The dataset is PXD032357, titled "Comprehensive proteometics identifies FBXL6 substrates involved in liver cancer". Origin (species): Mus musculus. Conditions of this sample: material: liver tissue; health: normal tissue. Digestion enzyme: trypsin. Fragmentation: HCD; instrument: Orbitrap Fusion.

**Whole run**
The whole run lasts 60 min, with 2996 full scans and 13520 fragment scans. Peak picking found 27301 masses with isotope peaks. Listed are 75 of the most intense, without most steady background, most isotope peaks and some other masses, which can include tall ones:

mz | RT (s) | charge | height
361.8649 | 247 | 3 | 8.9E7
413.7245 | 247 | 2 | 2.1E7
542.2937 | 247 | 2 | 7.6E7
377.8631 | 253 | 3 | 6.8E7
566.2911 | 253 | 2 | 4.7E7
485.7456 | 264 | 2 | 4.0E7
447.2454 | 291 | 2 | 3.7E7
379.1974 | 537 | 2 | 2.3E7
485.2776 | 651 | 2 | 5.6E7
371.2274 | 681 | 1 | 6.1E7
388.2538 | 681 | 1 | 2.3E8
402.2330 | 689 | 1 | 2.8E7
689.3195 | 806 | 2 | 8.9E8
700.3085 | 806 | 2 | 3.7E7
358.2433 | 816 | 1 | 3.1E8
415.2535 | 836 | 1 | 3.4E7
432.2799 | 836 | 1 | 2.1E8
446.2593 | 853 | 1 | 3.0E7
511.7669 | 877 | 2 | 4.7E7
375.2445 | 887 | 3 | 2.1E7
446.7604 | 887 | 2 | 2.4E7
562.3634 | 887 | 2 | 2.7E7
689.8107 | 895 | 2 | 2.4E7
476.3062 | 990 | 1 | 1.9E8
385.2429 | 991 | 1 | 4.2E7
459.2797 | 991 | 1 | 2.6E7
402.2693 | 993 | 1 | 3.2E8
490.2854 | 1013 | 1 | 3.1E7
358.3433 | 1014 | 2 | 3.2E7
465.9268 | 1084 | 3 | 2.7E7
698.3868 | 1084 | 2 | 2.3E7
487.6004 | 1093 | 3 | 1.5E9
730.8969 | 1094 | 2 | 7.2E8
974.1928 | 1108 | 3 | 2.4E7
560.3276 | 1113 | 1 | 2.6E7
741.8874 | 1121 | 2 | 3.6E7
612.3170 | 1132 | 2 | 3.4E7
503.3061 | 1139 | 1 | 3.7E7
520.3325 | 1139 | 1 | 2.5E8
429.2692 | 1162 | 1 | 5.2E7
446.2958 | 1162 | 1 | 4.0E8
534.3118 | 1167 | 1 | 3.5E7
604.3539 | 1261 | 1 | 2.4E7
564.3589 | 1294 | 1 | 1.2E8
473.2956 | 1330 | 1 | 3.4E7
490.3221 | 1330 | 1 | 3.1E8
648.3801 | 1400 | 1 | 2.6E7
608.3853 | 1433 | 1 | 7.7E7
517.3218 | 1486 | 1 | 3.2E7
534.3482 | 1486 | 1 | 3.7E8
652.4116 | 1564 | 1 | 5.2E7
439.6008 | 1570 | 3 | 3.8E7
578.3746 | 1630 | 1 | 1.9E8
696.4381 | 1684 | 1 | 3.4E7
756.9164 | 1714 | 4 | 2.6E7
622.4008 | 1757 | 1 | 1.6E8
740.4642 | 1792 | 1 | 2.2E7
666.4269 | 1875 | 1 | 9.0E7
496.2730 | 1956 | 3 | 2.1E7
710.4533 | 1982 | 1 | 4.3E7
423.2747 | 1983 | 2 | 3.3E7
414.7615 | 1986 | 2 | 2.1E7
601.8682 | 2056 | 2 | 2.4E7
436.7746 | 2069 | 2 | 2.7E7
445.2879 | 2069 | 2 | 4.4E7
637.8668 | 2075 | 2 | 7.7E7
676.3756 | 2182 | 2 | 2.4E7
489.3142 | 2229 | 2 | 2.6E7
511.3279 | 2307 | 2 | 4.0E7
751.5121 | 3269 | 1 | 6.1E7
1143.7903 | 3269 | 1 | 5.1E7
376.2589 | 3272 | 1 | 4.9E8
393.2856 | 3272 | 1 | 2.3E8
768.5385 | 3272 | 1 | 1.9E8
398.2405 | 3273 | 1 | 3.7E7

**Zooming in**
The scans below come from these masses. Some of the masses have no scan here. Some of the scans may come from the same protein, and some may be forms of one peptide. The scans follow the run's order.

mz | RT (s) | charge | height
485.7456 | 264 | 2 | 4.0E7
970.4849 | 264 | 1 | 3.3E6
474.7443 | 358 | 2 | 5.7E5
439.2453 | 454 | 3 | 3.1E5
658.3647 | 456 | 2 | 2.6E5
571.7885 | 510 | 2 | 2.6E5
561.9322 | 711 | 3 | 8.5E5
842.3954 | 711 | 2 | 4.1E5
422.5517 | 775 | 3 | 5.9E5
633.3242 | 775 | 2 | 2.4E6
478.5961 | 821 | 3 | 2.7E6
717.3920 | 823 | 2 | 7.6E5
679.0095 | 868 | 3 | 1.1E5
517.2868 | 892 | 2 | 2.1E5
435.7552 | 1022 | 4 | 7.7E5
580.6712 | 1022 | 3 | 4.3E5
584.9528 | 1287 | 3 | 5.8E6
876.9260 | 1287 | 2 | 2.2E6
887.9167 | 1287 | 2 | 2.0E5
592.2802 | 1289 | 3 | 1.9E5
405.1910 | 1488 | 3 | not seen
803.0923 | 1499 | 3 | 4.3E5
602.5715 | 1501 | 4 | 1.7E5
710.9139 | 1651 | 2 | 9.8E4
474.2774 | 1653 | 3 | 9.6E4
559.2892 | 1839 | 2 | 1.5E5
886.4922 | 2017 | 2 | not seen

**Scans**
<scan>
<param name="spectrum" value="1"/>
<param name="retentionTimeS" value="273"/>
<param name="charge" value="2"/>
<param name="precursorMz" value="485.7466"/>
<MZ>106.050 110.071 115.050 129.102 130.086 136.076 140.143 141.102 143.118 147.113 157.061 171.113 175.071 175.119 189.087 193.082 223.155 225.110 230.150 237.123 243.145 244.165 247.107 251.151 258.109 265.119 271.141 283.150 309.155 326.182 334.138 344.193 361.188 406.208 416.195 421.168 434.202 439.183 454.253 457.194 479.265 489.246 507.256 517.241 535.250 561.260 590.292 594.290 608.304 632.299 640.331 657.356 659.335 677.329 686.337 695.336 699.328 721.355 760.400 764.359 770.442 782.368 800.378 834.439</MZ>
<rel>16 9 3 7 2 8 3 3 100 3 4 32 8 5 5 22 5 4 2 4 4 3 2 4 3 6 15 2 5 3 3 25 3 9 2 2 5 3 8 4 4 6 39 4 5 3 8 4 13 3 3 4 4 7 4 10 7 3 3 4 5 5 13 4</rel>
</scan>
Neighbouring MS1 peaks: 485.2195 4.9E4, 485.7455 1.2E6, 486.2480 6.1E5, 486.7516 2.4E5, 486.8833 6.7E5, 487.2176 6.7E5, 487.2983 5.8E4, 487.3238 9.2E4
Fragment ions:
106.05: y1
136.08: imm Y
143.12: a2
171.11: b2
175.07: y2-18
189.09: internal-TS
193.08: y2
237.12: internal-YT-28
244.17: a3
247.11: internal-YT-18
265.12: internal-YT
326.18: internal-TK[GG]-18
344.19: internal-TK[GG]
406.21: internal-K[GG]Y
439.18: y4-18
457.19: y4
489.25: internal-TK[GG]Y-18
507.26: internal-TK[GG]Y
594.29: internal-K[GG]YTS
608.30: internal-TK[GG]YT
699.33: y5
760.40: b6-18
782.37: y6-18
800.38: y6
First choice: AVTK[GG]YTSS, probability 0.99
From: Histone H2B type 1-C/E/G (H2bc4, Q6ZWY9) (or a close relative)

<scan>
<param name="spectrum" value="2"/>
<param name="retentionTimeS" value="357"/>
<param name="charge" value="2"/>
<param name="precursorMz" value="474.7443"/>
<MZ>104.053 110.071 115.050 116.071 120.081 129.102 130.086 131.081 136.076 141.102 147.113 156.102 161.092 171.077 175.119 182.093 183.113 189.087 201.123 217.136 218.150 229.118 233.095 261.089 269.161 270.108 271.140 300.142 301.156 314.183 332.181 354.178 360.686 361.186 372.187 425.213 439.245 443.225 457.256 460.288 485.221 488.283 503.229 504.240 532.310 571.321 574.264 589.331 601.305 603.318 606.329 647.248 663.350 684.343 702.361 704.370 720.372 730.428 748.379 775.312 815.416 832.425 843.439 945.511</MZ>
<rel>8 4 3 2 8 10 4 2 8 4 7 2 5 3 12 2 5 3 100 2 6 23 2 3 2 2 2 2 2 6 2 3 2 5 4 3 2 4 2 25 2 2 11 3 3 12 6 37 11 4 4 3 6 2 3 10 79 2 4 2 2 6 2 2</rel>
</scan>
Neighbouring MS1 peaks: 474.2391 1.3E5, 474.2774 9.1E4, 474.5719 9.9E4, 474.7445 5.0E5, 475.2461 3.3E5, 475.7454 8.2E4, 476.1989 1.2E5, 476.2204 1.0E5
Fragment ions:
104.05: imm M
129.10: y1-18
130.09: y1-17
147.11: y1
201.12: a2
218.15: y2
229.12: b2
233.10: internal-ME-28
261.09: internal-ME
314.18: internal-K[GG]A
354.18: internal-EK[GG]-18
360.69: y5(2+)
372.19: internal-EK[GG]
425.21: internal-EK[GG]A-18
443.23: internal-EK[GG]A
460.29: y3
485.22: internal-MEK[GG]-18
503.23: internal-MEK[GG]
571.32: y4-18
574.26: internal-MEK[GG]A
589.33: y4
702.36: y5-18
720.37: y5
First choice: DLMEK[GG]AK, probability 0.99
From: Apolipoprotein A-II (Apoa2, P09813)

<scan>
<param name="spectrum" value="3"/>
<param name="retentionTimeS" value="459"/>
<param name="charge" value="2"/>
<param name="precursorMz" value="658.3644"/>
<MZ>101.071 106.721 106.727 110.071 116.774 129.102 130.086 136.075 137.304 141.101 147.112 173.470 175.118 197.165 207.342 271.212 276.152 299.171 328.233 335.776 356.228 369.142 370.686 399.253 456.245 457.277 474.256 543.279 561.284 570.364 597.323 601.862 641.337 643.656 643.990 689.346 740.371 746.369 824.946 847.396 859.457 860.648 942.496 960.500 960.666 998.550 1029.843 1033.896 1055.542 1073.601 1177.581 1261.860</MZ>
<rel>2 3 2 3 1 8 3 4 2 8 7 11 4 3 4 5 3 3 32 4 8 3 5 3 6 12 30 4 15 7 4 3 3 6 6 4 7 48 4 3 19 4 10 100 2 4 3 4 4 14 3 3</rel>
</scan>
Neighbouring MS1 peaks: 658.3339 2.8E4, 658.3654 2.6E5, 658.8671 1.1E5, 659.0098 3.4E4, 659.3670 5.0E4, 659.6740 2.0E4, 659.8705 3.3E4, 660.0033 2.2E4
Fragment ions:
101.07: imm Q
129.10: y1-18
130.09: y1-17
147.11: y1
276.15: y2
299.17: internal-IGQ
328.23: a2
356.23: b2
456.25: y4-18
457.28: b3
474.26: y4
543.28: y5-18
561.28: y5
570.36: b4
689.35: y6
746.37: y7
859.46: y8
942.50: y9-18
960.50: y9
1073.60: y10
First choice: K[GG]ITIGQSPTEK, probability 0.99
From: C-1-tetrahydrofolate synthase, cytoplasmic (Mthfd1, Q922D8)

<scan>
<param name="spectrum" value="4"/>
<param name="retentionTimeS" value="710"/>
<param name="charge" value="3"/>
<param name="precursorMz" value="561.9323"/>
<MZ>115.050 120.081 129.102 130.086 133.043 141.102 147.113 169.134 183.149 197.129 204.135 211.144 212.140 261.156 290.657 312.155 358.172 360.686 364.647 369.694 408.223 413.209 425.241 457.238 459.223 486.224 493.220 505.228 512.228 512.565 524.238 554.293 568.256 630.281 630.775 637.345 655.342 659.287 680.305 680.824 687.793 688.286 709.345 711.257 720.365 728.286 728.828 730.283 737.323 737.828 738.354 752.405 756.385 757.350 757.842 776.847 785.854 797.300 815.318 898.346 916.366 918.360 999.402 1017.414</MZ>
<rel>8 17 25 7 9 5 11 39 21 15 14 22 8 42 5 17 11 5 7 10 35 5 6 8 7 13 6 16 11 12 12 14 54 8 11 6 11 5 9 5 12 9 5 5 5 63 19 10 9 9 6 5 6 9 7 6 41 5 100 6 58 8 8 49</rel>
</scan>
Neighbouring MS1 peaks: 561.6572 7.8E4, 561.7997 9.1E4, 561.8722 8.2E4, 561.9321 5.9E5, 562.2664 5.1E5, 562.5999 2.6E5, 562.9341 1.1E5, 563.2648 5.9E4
Fragment ions:
115.05: internal-GG
120.08: imm F
129.10: y1-18
130.09: y1-17
133.04: imm C(cam)
147.11: y1
169.13: internal-PV-28
183.15: a2
197.13: internal-PV
204.14: y2
211.14: b2
261.16: y3
312.16: internal-PVD
358.17: internal-DK[GG]
364.65: y6(2+)
408.22: y4
425.24: b4
457.24: internal-VDK[GG]
459.22: internal-DK[GG]T
524.24: y13(3+)
554.29: internal-PVDK[GG]
568.26: y5
630.28: y10(2+)
655.34: internal-PVDK[GG]T
687.79: y11(2+)
711.26: y6-17
728.29: y6
737.32: y12(2+)
737.83: y12(2+)+i
756.39: internal-PVDK[GG]TT
776.85: y13-18(2+)
785.85: y13(2+)
797.30: y7-18
815.32: y7
916.37: y8
999.40: y9-18
1017.41: y9
First choice: LPVDK[GG]TTSC[Carbamidomethyl]C[Carbamidomethyl]FGGK, probability 0.99
From: Regucalcin (Rgn, Q64374)

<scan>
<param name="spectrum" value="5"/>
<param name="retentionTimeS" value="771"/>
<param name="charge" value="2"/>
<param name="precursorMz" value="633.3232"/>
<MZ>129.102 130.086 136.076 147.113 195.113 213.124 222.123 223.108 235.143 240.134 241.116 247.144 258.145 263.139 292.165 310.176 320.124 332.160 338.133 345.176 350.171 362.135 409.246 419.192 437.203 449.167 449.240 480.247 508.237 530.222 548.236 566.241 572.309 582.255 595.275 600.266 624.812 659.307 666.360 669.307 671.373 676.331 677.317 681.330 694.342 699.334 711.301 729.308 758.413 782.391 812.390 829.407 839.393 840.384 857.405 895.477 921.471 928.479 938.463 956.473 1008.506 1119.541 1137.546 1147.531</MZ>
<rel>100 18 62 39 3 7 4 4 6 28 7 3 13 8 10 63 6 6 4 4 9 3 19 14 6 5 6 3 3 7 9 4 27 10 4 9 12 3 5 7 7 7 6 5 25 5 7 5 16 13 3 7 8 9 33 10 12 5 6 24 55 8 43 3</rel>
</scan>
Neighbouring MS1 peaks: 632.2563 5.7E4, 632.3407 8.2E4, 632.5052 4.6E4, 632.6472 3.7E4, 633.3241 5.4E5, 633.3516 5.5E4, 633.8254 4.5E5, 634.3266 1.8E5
Fragment ions:
129.10: y1-18
130.09: y1-17
136.08: imm Y
147.11: y1
235.14: internal-VY-28
240.13: b2-18
241.12: b2-17
258.15: b2
263.14: internal-VY
292.17: y2-18
310.18: y2
320.12: internal-SYS-18
332.16: internal-YSV-18
338.13: internal-SYS
345.18: b3
350.17: internal-YSV
409.25: y3
437.20: internal-SYSV
449.24: internal-SVYV
480.25: a4
508.24: b4
572.31: y4
595.28: b5
624.81: precursor-17(2+)
671.37: y5
676.33: b6-18
677.32: b6-17
694.34: b6
758.41: y6
829.41: a7
839.39: b7-18
840.38: b7-17
857.41: b7
921.47: y7
928.48: a8
938.46: b8-18
956.47: b8
1008.51: y8
1119.54: b9
1137.55: y9
First choice: KESYSVYVYK, probability 0.99
From: Histone H2B type 1-C/E/G (H2bc4, Q6ZWY9) (or a close relative)

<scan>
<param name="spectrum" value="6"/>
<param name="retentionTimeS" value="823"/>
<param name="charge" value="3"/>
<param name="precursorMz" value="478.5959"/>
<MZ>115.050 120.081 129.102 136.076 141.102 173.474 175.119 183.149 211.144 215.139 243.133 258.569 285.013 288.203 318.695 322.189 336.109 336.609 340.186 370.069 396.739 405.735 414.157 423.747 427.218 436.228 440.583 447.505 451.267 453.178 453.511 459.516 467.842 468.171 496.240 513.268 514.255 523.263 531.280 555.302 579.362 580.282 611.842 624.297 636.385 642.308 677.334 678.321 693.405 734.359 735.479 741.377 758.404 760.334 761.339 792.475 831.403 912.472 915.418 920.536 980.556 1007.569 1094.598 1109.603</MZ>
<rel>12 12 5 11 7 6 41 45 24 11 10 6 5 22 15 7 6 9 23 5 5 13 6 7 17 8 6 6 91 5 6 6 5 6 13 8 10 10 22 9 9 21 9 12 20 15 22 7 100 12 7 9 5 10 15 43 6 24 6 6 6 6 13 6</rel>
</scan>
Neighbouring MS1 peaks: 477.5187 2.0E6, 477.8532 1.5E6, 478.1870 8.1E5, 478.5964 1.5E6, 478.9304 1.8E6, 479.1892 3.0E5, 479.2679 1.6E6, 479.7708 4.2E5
Fragment ions:
136.08: imm Y
175.12: y1
183.15: a2
211.14: b2
215.14: internal-LE-28
243.13: internal-LE
288.20: y2
340.19: b3
396.74: y5(2+)
427.22: b4
451.27: y3
496.24: b5-18
514.26: b5
624.30: b6-18
642.31: b6
693.41: y4
741.38: b7
792.48: y5
920.54: y6
1007.57: y7
1094.60: y8
First choice: PLESSQVK[GG]YLR, probability 0.99
From: TFG protein (Tfg, Q9Z1A1)

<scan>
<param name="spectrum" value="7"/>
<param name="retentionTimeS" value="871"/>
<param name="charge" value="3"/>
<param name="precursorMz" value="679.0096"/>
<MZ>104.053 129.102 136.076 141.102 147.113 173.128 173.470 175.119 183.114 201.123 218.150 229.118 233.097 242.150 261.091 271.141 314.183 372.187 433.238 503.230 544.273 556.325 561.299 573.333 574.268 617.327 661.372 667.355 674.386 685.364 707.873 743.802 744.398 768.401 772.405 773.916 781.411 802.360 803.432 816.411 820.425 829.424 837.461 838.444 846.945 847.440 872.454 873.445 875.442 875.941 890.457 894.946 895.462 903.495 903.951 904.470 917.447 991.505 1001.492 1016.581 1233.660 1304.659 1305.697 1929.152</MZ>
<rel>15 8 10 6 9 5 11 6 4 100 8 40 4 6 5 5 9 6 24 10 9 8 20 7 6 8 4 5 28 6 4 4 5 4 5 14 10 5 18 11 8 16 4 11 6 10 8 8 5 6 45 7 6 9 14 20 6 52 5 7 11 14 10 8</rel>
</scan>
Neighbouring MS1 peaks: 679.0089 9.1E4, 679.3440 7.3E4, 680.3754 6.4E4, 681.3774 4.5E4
Compared with scan 2, the neutral mass is about 1086.53 Da heavier. Shared peaks include scan 2's b2, y1 and y2. Shifted by that mass, divided by the ion's charge: that scan's y5(2+) to 903.95 (y14(2+) here).
Fragment ions:
104.05: imm M
129.10: y1-18
147.11: y1
201.12: a2
218.15: y2
229.12: b2
233.10: internal-ME-28
242.15: internal-IQ
261.09: internal-ME
314.18: internal-K[GG]A
372.19: internal-EK[GG]
433.24: y4
503.23: internal-MEK[GG]
544.27: y5-17
561.30: y5
574.27: internal-MEK[GG]A
617.33: y10(2+)
674.39: y6
685.36: internal-EK[GG]AK[GG]
773.92: y12(2+)
803.43: y7
829.42: y13-18(2+)
838.44: y13(2+)
872.45: y8-18
873.45: y8-17
890.46: y8
894.95: y14-18(2+)
903.95: y14(2+)
991.51: y9
1233.66: y10
1304.66: y11
First choice: DLMEK[GG]AK[GG]TSEIQSQAK, probability 0.85
From: Apolipoprotein A-II (Apoa2, P09813)

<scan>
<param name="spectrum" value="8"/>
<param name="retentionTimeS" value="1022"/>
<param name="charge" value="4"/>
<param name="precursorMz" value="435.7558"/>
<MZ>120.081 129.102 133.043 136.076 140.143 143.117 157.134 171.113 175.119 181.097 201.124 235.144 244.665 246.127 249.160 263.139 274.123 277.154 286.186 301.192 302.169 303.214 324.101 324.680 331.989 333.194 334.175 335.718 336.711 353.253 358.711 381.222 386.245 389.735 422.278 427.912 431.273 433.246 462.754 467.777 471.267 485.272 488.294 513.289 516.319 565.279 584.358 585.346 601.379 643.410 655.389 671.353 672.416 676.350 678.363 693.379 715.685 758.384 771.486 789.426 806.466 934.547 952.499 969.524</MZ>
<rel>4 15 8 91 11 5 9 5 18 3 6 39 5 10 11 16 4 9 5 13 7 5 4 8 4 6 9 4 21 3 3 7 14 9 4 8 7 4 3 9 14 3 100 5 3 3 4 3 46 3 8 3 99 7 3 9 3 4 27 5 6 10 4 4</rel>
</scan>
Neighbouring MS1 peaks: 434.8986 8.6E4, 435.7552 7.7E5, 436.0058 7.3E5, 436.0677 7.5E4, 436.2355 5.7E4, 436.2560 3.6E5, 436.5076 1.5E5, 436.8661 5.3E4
Fragment ions:
129.10: b2(2+)
133.04: imm C(cam)
136.08: imm Y
143.12: internal-VA-28
171.11: internal-VA
175.12: y1
235.14: internal-YV-28
246.13: internal-C[Carbamidomethyl]I-28
249.16: internal-LY-28
263.14: internal-YV
274.12: internal-C[Carbamidomethyl]I
277.15: internal-LY
286.19: y2-17
301.19: y5(2+)
303.21: y2
324.10: internal-YC[Carbamidomethyl]
334.18: internal-YVA
336.71: y6(2+)
353.25: b3-17
386.25: y7(2+)
431.27: y3
467.78: y8(2+)
471.27: y4-17
488.29: y4
516.32: b4-17
565.28: internal-KLYC[Carbamidomethyl]
601.38: y5
655.39: y6-17
672.42: y6
676.35: b5-17
693.38: b5
771.49: y7
789.43: b6-17
806.47: b6
934.55: y8
952.50: b7-17
969.52: b7
First choice: KKLYC[Carbamidomethyl]IYVAIGQKR, probability 0.99
From: ATP synthase F(1) complex subunit alpha, mitochondrial (Atp5f1a, Q03265)

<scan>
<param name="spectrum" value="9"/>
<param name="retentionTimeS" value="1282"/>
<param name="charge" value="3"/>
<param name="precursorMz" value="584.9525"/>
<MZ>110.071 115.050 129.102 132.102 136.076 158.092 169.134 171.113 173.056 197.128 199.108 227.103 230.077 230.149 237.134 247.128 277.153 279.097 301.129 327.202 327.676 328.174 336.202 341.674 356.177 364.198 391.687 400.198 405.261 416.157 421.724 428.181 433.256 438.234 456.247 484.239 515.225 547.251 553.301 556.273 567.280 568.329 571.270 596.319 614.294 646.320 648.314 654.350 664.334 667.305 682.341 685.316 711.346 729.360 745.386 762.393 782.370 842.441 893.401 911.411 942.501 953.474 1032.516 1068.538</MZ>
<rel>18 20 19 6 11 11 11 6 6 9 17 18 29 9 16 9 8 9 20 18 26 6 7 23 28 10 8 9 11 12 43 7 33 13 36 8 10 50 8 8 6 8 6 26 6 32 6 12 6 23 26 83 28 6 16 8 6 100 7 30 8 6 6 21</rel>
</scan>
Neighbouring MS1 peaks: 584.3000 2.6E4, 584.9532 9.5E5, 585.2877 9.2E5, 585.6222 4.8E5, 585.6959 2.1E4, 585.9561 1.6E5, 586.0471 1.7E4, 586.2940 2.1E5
Fragment ions:
110.07: imm H
115.05: b2
132.10: y1
136.08: imm Y
169.13: internal-PV-28
171.11: internal-PT-28
173.06: internal-GD
197.13: internal-PV
199.11: internal-PT
227.10: internal-EP
230.08: b3
230.15: internal-TK
237.13: internal-VH
247.13: y2
279.10: internal-YD
301.13: internal-HY
327.20: internal-PTK
336.20: internal-VVH
391.69: b8(2+)
400.20: internal-VHY
416.16: internal-HYD
421.72: y7(2+)
428.18: b5
433.26: internal-PVVH
456.25: internal-PTKE
484.24: internal-KEPE
515.23: internal-VHYD
547.25: y4
553.30: internal-PTKEP
556.27: b6
596.32: internal-PVVHY
646.32: y5
667.31: b7-18
682.34: internal-PTKEPE
685.32: b7
711.35: internal-PVVHYD
745.39: y6
762.39: y13(2+)
782.37: b8
842.44: y7
893.40: b9-18
911.41: b9
953.47: y8-18
1068.54: y9
First choice: GGDPTKEPEPVVHYDI, probability 0.99
From: NADH dehydrogenase [ubiquinone] 1 beta subcomplex subunit 8, mitochondrial (Ndufb8, Q9D6J5)

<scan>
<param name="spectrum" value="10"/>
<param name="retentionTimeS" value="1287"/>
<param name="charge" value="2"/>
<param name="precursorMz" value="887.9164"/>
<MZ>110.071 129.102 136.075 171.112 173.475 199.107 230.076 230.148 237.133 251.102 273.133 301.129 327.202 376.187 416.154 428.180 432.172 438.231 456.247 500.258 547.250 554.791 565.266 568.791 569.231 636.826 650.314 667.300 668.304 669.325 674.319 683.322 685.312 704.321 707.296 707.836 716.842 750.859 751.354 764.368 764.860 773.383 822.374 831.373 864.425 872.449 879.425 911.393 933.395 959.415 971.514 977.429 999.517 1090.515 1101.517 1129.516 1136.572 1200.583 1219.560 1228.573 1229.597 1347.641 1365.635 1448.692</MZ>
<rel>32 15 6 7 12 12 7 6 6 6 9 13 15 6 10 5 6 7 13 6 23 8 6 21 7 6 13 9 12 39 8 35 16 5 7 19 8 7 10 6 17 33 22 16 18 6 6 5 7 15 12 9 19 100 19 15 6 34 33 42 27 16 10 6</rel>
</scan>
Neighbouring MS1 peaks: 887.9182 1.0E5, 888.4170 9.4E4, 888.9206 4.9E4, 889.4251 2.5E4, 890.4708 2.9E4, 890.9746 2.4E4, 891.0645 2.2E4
Relative to scan 9, this peptide measures about 21.98 Da heavier. Shared peaks include that scan's b3, b5, b7 and y4. Shifted by that mass, divided by the ion's charge: scan 9's b9 to 933.40, y9 to 1090.52, y13(2+) to 773.38.
Fragment ions:
110.07: imm H
136.08: imm Y
171.11: internal-PT-28
199.11: internal-PT
230.08: b3
230.15: internal-TK
237.13: internal-VH
273.13: internal-HY-28
301.13: internal-HY
327.20: internal-PTK
416.15: internal-HYD
428.18: b5
456.25: internal-PTKE
547.25: y4
565.27: b11(2+)
667.30: b7-18
674.32: y11(2+)
683.32: b13(2+)
685.31: b7
704.32: internal-PTKEPE[Cation:Na]
764.37: b8-18
764.86: b14(2+)
773.38: y13(2+)
822.37: b15(2+)
933.40: b9
1090.52: y9
1101.52: a11
1129.52: b11
1200.58: a12
1219.56: y10
1228.57: b12
1347.64: y11
1365.64: b13
1448.69: y12
First choice: GGDPTKEPEPVVHYDI plus a sodium ion in place of a proton (+21.982 Da), site not determined, probability 0.90
From: NADH dehydrogenase [ubiquinone] 1 beta subcomplex subunit 8, mitochondrial (Ndufb8, Q9D6J5)

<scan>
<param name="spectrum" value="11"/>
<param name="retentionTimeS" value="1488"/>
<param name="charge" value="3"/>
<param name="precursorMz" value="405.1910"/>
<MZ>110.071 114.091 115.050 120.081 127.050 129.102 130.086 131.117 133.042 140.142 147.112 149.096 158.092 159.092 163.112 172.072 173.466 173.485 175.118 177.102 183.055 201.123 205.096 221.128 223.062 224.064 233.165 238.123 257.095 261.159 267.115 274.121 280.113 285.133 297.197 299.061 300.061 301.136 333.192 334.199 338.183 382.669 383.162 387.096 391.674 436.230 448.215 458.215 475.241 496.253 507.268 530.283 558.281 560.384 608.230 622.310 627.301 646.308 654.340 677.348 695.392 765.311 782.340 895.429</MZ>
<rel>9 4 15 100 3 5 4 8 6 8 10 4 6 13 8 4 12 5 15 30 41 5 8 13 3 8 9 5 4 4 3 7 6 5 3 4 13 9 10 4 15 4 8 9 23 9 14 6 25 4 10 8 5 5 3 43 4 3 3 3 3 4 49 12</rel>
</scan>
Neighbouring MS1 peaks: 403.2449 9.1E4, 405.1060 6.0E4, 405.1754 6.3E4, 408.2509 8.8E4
Fragment ions:
110.07: imm H
115.05: b2
120.08: imm F
133.04: imm C(cam)
158.09: y1-17
172.07: b3
175.12: y1
177.10: internal-GF-28
205.10: internal-GF
233.17: internal-FL-28
238.12: y3(2+)
261.16: internal-FL
274.12: internal-LC[Carbamidomethyl]
285.13: internal-FH
338.18: y2
383.16: y5-17(2+)
391.67: y5(2+)
448.22: y6(2+)
458.22: y3-17
475.24: y3
608.23: internal-C[Carbamidomethyl]FHY
622.31: y4
765.31: y5-17
782.34: y5
895.43: y6
First choice: GGGFLC[Carbamidomethyl]FHYR, probability 0.99
From: G patch domain-containing protein 3 (Gpatch3, Q8BIY1)

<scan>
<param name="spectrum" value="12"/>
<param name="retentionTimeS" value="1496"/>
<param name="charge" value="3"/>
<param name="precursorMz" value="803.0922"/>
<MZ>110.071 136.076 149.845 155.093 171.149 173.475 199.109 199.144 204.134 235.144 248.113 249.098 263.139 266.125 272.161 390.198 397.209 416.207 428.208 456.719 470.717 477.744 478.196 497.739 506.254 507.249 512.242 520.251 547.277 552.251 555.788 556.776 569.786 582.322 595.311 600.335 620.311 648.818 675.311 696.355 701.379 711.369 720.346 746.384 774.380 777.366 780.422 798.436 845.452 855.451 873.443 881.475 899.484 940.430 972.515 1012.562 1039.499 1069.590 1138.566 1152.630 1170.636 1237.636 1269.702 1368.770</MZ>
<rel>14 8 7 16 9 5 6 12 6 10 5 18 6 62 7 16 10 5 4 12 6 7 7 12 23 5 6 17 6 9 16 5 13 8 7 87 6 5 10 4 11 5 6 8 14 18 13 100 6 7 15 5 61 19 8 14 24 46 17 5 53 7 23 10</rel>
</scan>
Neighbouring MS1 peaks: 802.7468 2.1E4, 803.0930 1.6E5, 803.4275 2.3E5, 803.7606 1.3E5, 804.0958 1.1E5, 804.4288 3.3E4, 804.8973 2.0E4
Fragment ions:
110.07: imm H
136.08: imm Y
171.15: internal-VV-28
199.11: internal-TP
199.14: internal-VV
204.13: y2
235.14: internal-YV-28
248.11: b2-18
249.10: b2-17
263.14: internal-YV
266.13: b2
272.16: internal-TGI
390.20: y4
397.21: internal-TPTP
470.72: b7(2+)
520.25: b8(2+)
569.79: b9(2+)
582.32: y6-18
595.31: internal-PTPLGE
600.34: y6
675.31: internal-PDGK[GG]Y
701.38: y7
746.38: b13-17(2+)
774.38: internal-PDGK[GG]YV
777.37: b6
780.42: y8-18
798.44: y8
881.48: y9-18
899.48: y9
940.43: b7
1012.56: y10
1039.50: b8
1069.59: y11
1138.57: b9
1152.63: y12-18
1170.64: y12
1237.64: b10
1269.70: y13
1368.77: y14
First choice: HQPDGK[GG]YVVVTGITPTPLGEGK, probability 0.99
From: C-1-tetrahydrofolate synthase, cytoplasmic (Mthfd1, Q922D8)

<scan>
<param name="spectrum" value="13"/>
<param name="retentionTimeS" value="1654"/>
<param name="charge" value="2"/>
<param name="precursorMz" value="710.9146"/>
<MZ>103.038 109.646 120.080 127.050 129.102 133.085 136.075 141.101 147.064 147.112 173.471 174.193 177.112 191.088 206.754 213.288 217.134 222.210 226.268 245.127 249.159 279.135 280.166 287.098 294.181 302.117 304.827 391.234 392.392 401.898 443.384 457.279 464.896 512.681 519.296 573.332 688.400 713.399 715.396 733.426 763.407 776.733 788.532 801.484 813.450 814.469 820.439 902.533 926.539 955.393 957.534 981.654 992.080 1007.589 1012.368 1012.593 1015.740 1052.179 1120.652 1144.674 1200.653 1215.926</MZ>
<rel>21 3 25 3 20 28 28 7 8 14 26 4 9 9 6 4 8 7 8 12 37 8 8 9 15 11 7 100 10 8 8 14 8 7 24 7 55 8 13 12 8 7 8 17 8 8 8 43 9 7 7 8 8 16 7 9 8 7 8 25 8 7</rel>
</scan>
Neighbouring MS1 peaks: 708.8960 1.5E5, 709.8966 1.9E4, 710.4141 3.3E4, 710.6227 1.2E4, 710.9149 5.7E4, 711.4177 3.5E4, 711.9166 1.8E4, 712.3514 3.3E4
Fragment ions:
120.08: imm F
129.10: y1-18
136.08: imm Y
147.11: y1
217.13: internal-PF-28
245.13: internal-PF
249.16: a2
294.18: y2
391.23: y3
457.28: internal-LK[GG]T
519.30: b3
573.33: y5-18
688.40: y6
733.43: b5
801.48: y7
813.45: b6-17
902.53: y8
1012.59: b8-18
1144.67: y9
First choice: YLK[GG]TLPTVPFK, probability 0.99
From: ATP-binding cassette sub-family G member 5 (Abcg5, Q99PE8)

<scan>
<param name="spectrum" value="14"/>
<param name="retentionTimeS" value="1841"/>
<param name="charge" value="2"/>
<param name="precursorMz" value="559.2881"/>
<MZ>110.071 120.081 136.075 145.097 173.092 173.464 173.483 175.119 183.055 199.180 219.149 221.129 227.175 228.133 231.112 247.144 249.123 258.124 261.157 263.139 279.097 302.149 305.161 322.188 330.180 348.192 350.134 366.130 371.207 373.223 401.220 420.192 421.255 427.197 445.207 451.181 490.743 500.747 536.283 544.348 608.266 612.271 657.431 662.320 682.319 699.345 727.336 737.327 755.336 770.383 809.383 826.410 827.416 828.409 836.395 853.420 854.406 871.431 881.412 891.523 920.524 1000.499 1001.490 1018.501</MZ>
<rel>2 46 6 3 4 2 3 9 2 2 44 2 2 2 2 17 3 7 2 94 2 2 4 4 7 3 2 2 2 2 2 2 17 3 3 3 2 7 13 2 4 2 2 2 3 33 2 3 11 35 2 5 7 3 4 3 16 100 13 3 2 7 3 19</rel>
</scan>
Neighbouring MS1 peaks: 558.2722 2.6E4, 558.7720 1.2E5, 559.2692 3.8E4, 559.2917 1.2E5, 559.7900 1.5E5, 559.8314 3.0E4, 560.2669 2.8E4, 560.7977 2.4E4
Fragment ions:
120.08: imm F
136.08: imm Y
145.10: internal-TA-28
173.09: internal-TA
175.12: y1
219.15: a2
221.13: internal-FT-28
231.11: internal-FT-18
247.14: b2
249.12: internal-FT
279.10: internal-YD
305.16: y2-17
322.19: y2
330.18: b3-18
348.19: b3
350.13: internal-AYD
401.22: b4-18
421.26: y3
451.18: internal-TAYD
500.75: y8-18(2+)
536.28: y4
682.32: y5-17
699.35: y5
770.38: y6
853.42: y7-18
854.41: y7-17
871.43: y7
1018.50: y8
First choice: VFTAYDVFR, probability 0.99
From: Alpha-tocopherol transfer protein (Ttpa, Q8BWP5)

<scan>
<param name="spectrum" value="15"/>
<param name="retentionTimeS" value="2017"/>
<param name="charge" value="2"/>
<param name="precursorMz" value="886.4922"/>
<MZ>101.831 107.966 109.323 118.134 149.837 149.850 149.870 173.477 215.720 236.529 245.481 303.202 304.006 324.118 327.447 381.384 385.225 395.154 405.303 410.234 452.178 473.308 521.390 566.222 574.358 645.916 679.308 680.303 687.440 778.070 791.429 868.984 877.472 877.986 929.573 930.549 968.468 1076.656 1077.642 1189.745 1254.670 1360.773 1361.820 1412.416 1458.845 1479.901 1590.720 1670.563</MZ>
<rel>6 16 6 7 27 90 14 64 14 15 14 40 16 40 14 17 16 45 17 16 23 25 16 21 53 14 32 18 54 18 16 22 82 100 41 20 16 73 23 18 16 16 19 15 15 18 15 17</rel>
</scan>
Fragment ions:
303.20: y3
324.12: b3-17
395.15: b4-17
452.18: b5-17
473.31: y5
566.22: b6-17
574.36: y6
679.31: b7-17
687.44: y7
877.47: precursor-18(2+)
877.99: precursor-17(2+)
929.57: y8
1076.66: y9
1189.75: y10
1360.77: y12
First choice: QPDAGNIFK[GG]ITGLGVK, probability 0.99
From: Regucalcin (Rgn, Q64374)

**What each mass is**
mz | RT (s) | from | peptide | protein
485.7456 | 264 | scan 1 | AVTK[GG]YTSS | H2bc4 (or a close relative)
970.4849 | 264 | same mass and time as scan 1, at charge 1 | AVTK[GG]YTSS | H2bc4 (or a close relative)
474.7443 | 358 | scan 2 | DLMEK[GG]AK | Apoa2
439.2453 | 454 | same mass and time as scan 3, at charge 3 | K[GG]ITIGQSPTEK | Mthfd1
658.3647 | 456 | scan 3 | K[GG]ITIGQSPTEK | Mthfd1
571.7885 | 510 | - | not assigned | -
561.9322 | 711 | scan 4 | LPVDK[GG]TTSC[Carbamidomethyl]C[Carbamidomethyl]FGGK | Rgn
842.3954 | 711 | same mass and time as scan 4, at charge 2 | LPVDK[GG]TTSC[Carbamidomethyl]C[Carbamidomethyl]FGGK | Rgn
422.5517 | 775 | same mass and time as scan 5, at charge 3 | KESYSVYVYK | H2bc4 (or a close relative)
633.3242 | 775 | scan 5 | KESYSVYVYK | H2bc4 (or a close relative)
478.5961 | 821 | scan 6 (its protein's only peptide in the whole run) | PLESSQVK[GG]YLR | Tfg (rests on one peptide)
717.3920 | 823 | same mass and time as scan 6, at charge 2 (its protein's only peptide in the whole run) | PLESSQVK[GG]YLR | Tfg (rests on one peptide)
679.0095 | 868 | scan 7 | DLMEK[GG]AK[GG]TSEIQSQAK | Apoa2
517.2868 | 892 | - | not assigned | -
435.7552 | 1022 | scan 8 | KKLYC[Carbamidomethyl]IYVAIGQKR | Atp5f1a
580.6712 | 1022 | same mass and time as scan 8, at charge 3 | KKLYC[Carbamidomethyl]IYVAIGQKR | Atp5f1a
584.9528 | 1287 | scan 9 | GGDPTKEPEPVVHYDI | Ndufb8
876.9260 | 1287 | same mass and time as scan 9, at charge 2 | GGDPTKEPEPVVHYDI | Ndufb8
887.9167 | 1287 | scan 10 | GGDPTKEPEPVVHYDI with a sodium ion in place of a proton (+21.982 Da) (unlocalised) | Ndufb8
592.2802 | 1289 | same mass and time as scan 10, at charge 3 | GGDPTKEPEPVVHYDI with a sodium ion in place of a proton (+21.982 Da) (unlocalised) | Ndufb8
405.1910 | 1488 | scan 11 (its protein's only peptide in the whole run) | GGGFLC[Carbamidomethyl]FHYR | Gpatch3 (rests on one peptide)
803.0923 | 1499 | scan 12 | HQPDGK[GG]YVVVTGITPTPLGEGK | Mthfd1
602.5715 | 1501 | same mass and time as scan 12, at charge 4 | HQPDGK[GG]YVVVTGITPTPLGEGK | Mthfd1
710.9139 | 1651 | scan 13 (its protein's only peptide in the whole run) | YLK[GG]TLPTVPFK | Abcg5 (rests on one peptide)
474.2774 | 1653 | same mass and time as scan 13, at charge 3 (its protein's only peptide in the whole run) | YLK[GG]TLPTVPFK | Abcg5 (rests on one peptide)
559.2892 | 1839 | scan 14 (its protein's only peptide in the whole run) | VFTAYDVFR | Ttpa (rests on one peptide)
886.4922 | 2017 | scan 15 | QPDAGNIFK[GG]ITGLGVK | Rgn

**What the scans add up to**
- Scans 1 and 5: 2 peptides of Histone H2B type 1-C/E/G (H2bc4, Q6ZWY9). These scans cover residues 35-44 and 118-125 of its 126 residues. Each could also come from a close relative.
- Scans 2 and 7: 2 peptides of Apolipoprotein A-II (Apoa2, P09813). These scans cover residues 47-62 of its 102 residues.
- Scans 3 and 12: 2 peptides of C-1-tetrahydrofolate synthase, cytoplasmic (Mthfd1, Q922D8). These scans cover residues 365-386 and 543-553 of its 935 residues.
- Scans 4 and 15: 2 peptides of Regucalcin (Rgn, Q64374). These scans cover residues 240-253 and 275-290 of its 299 residues.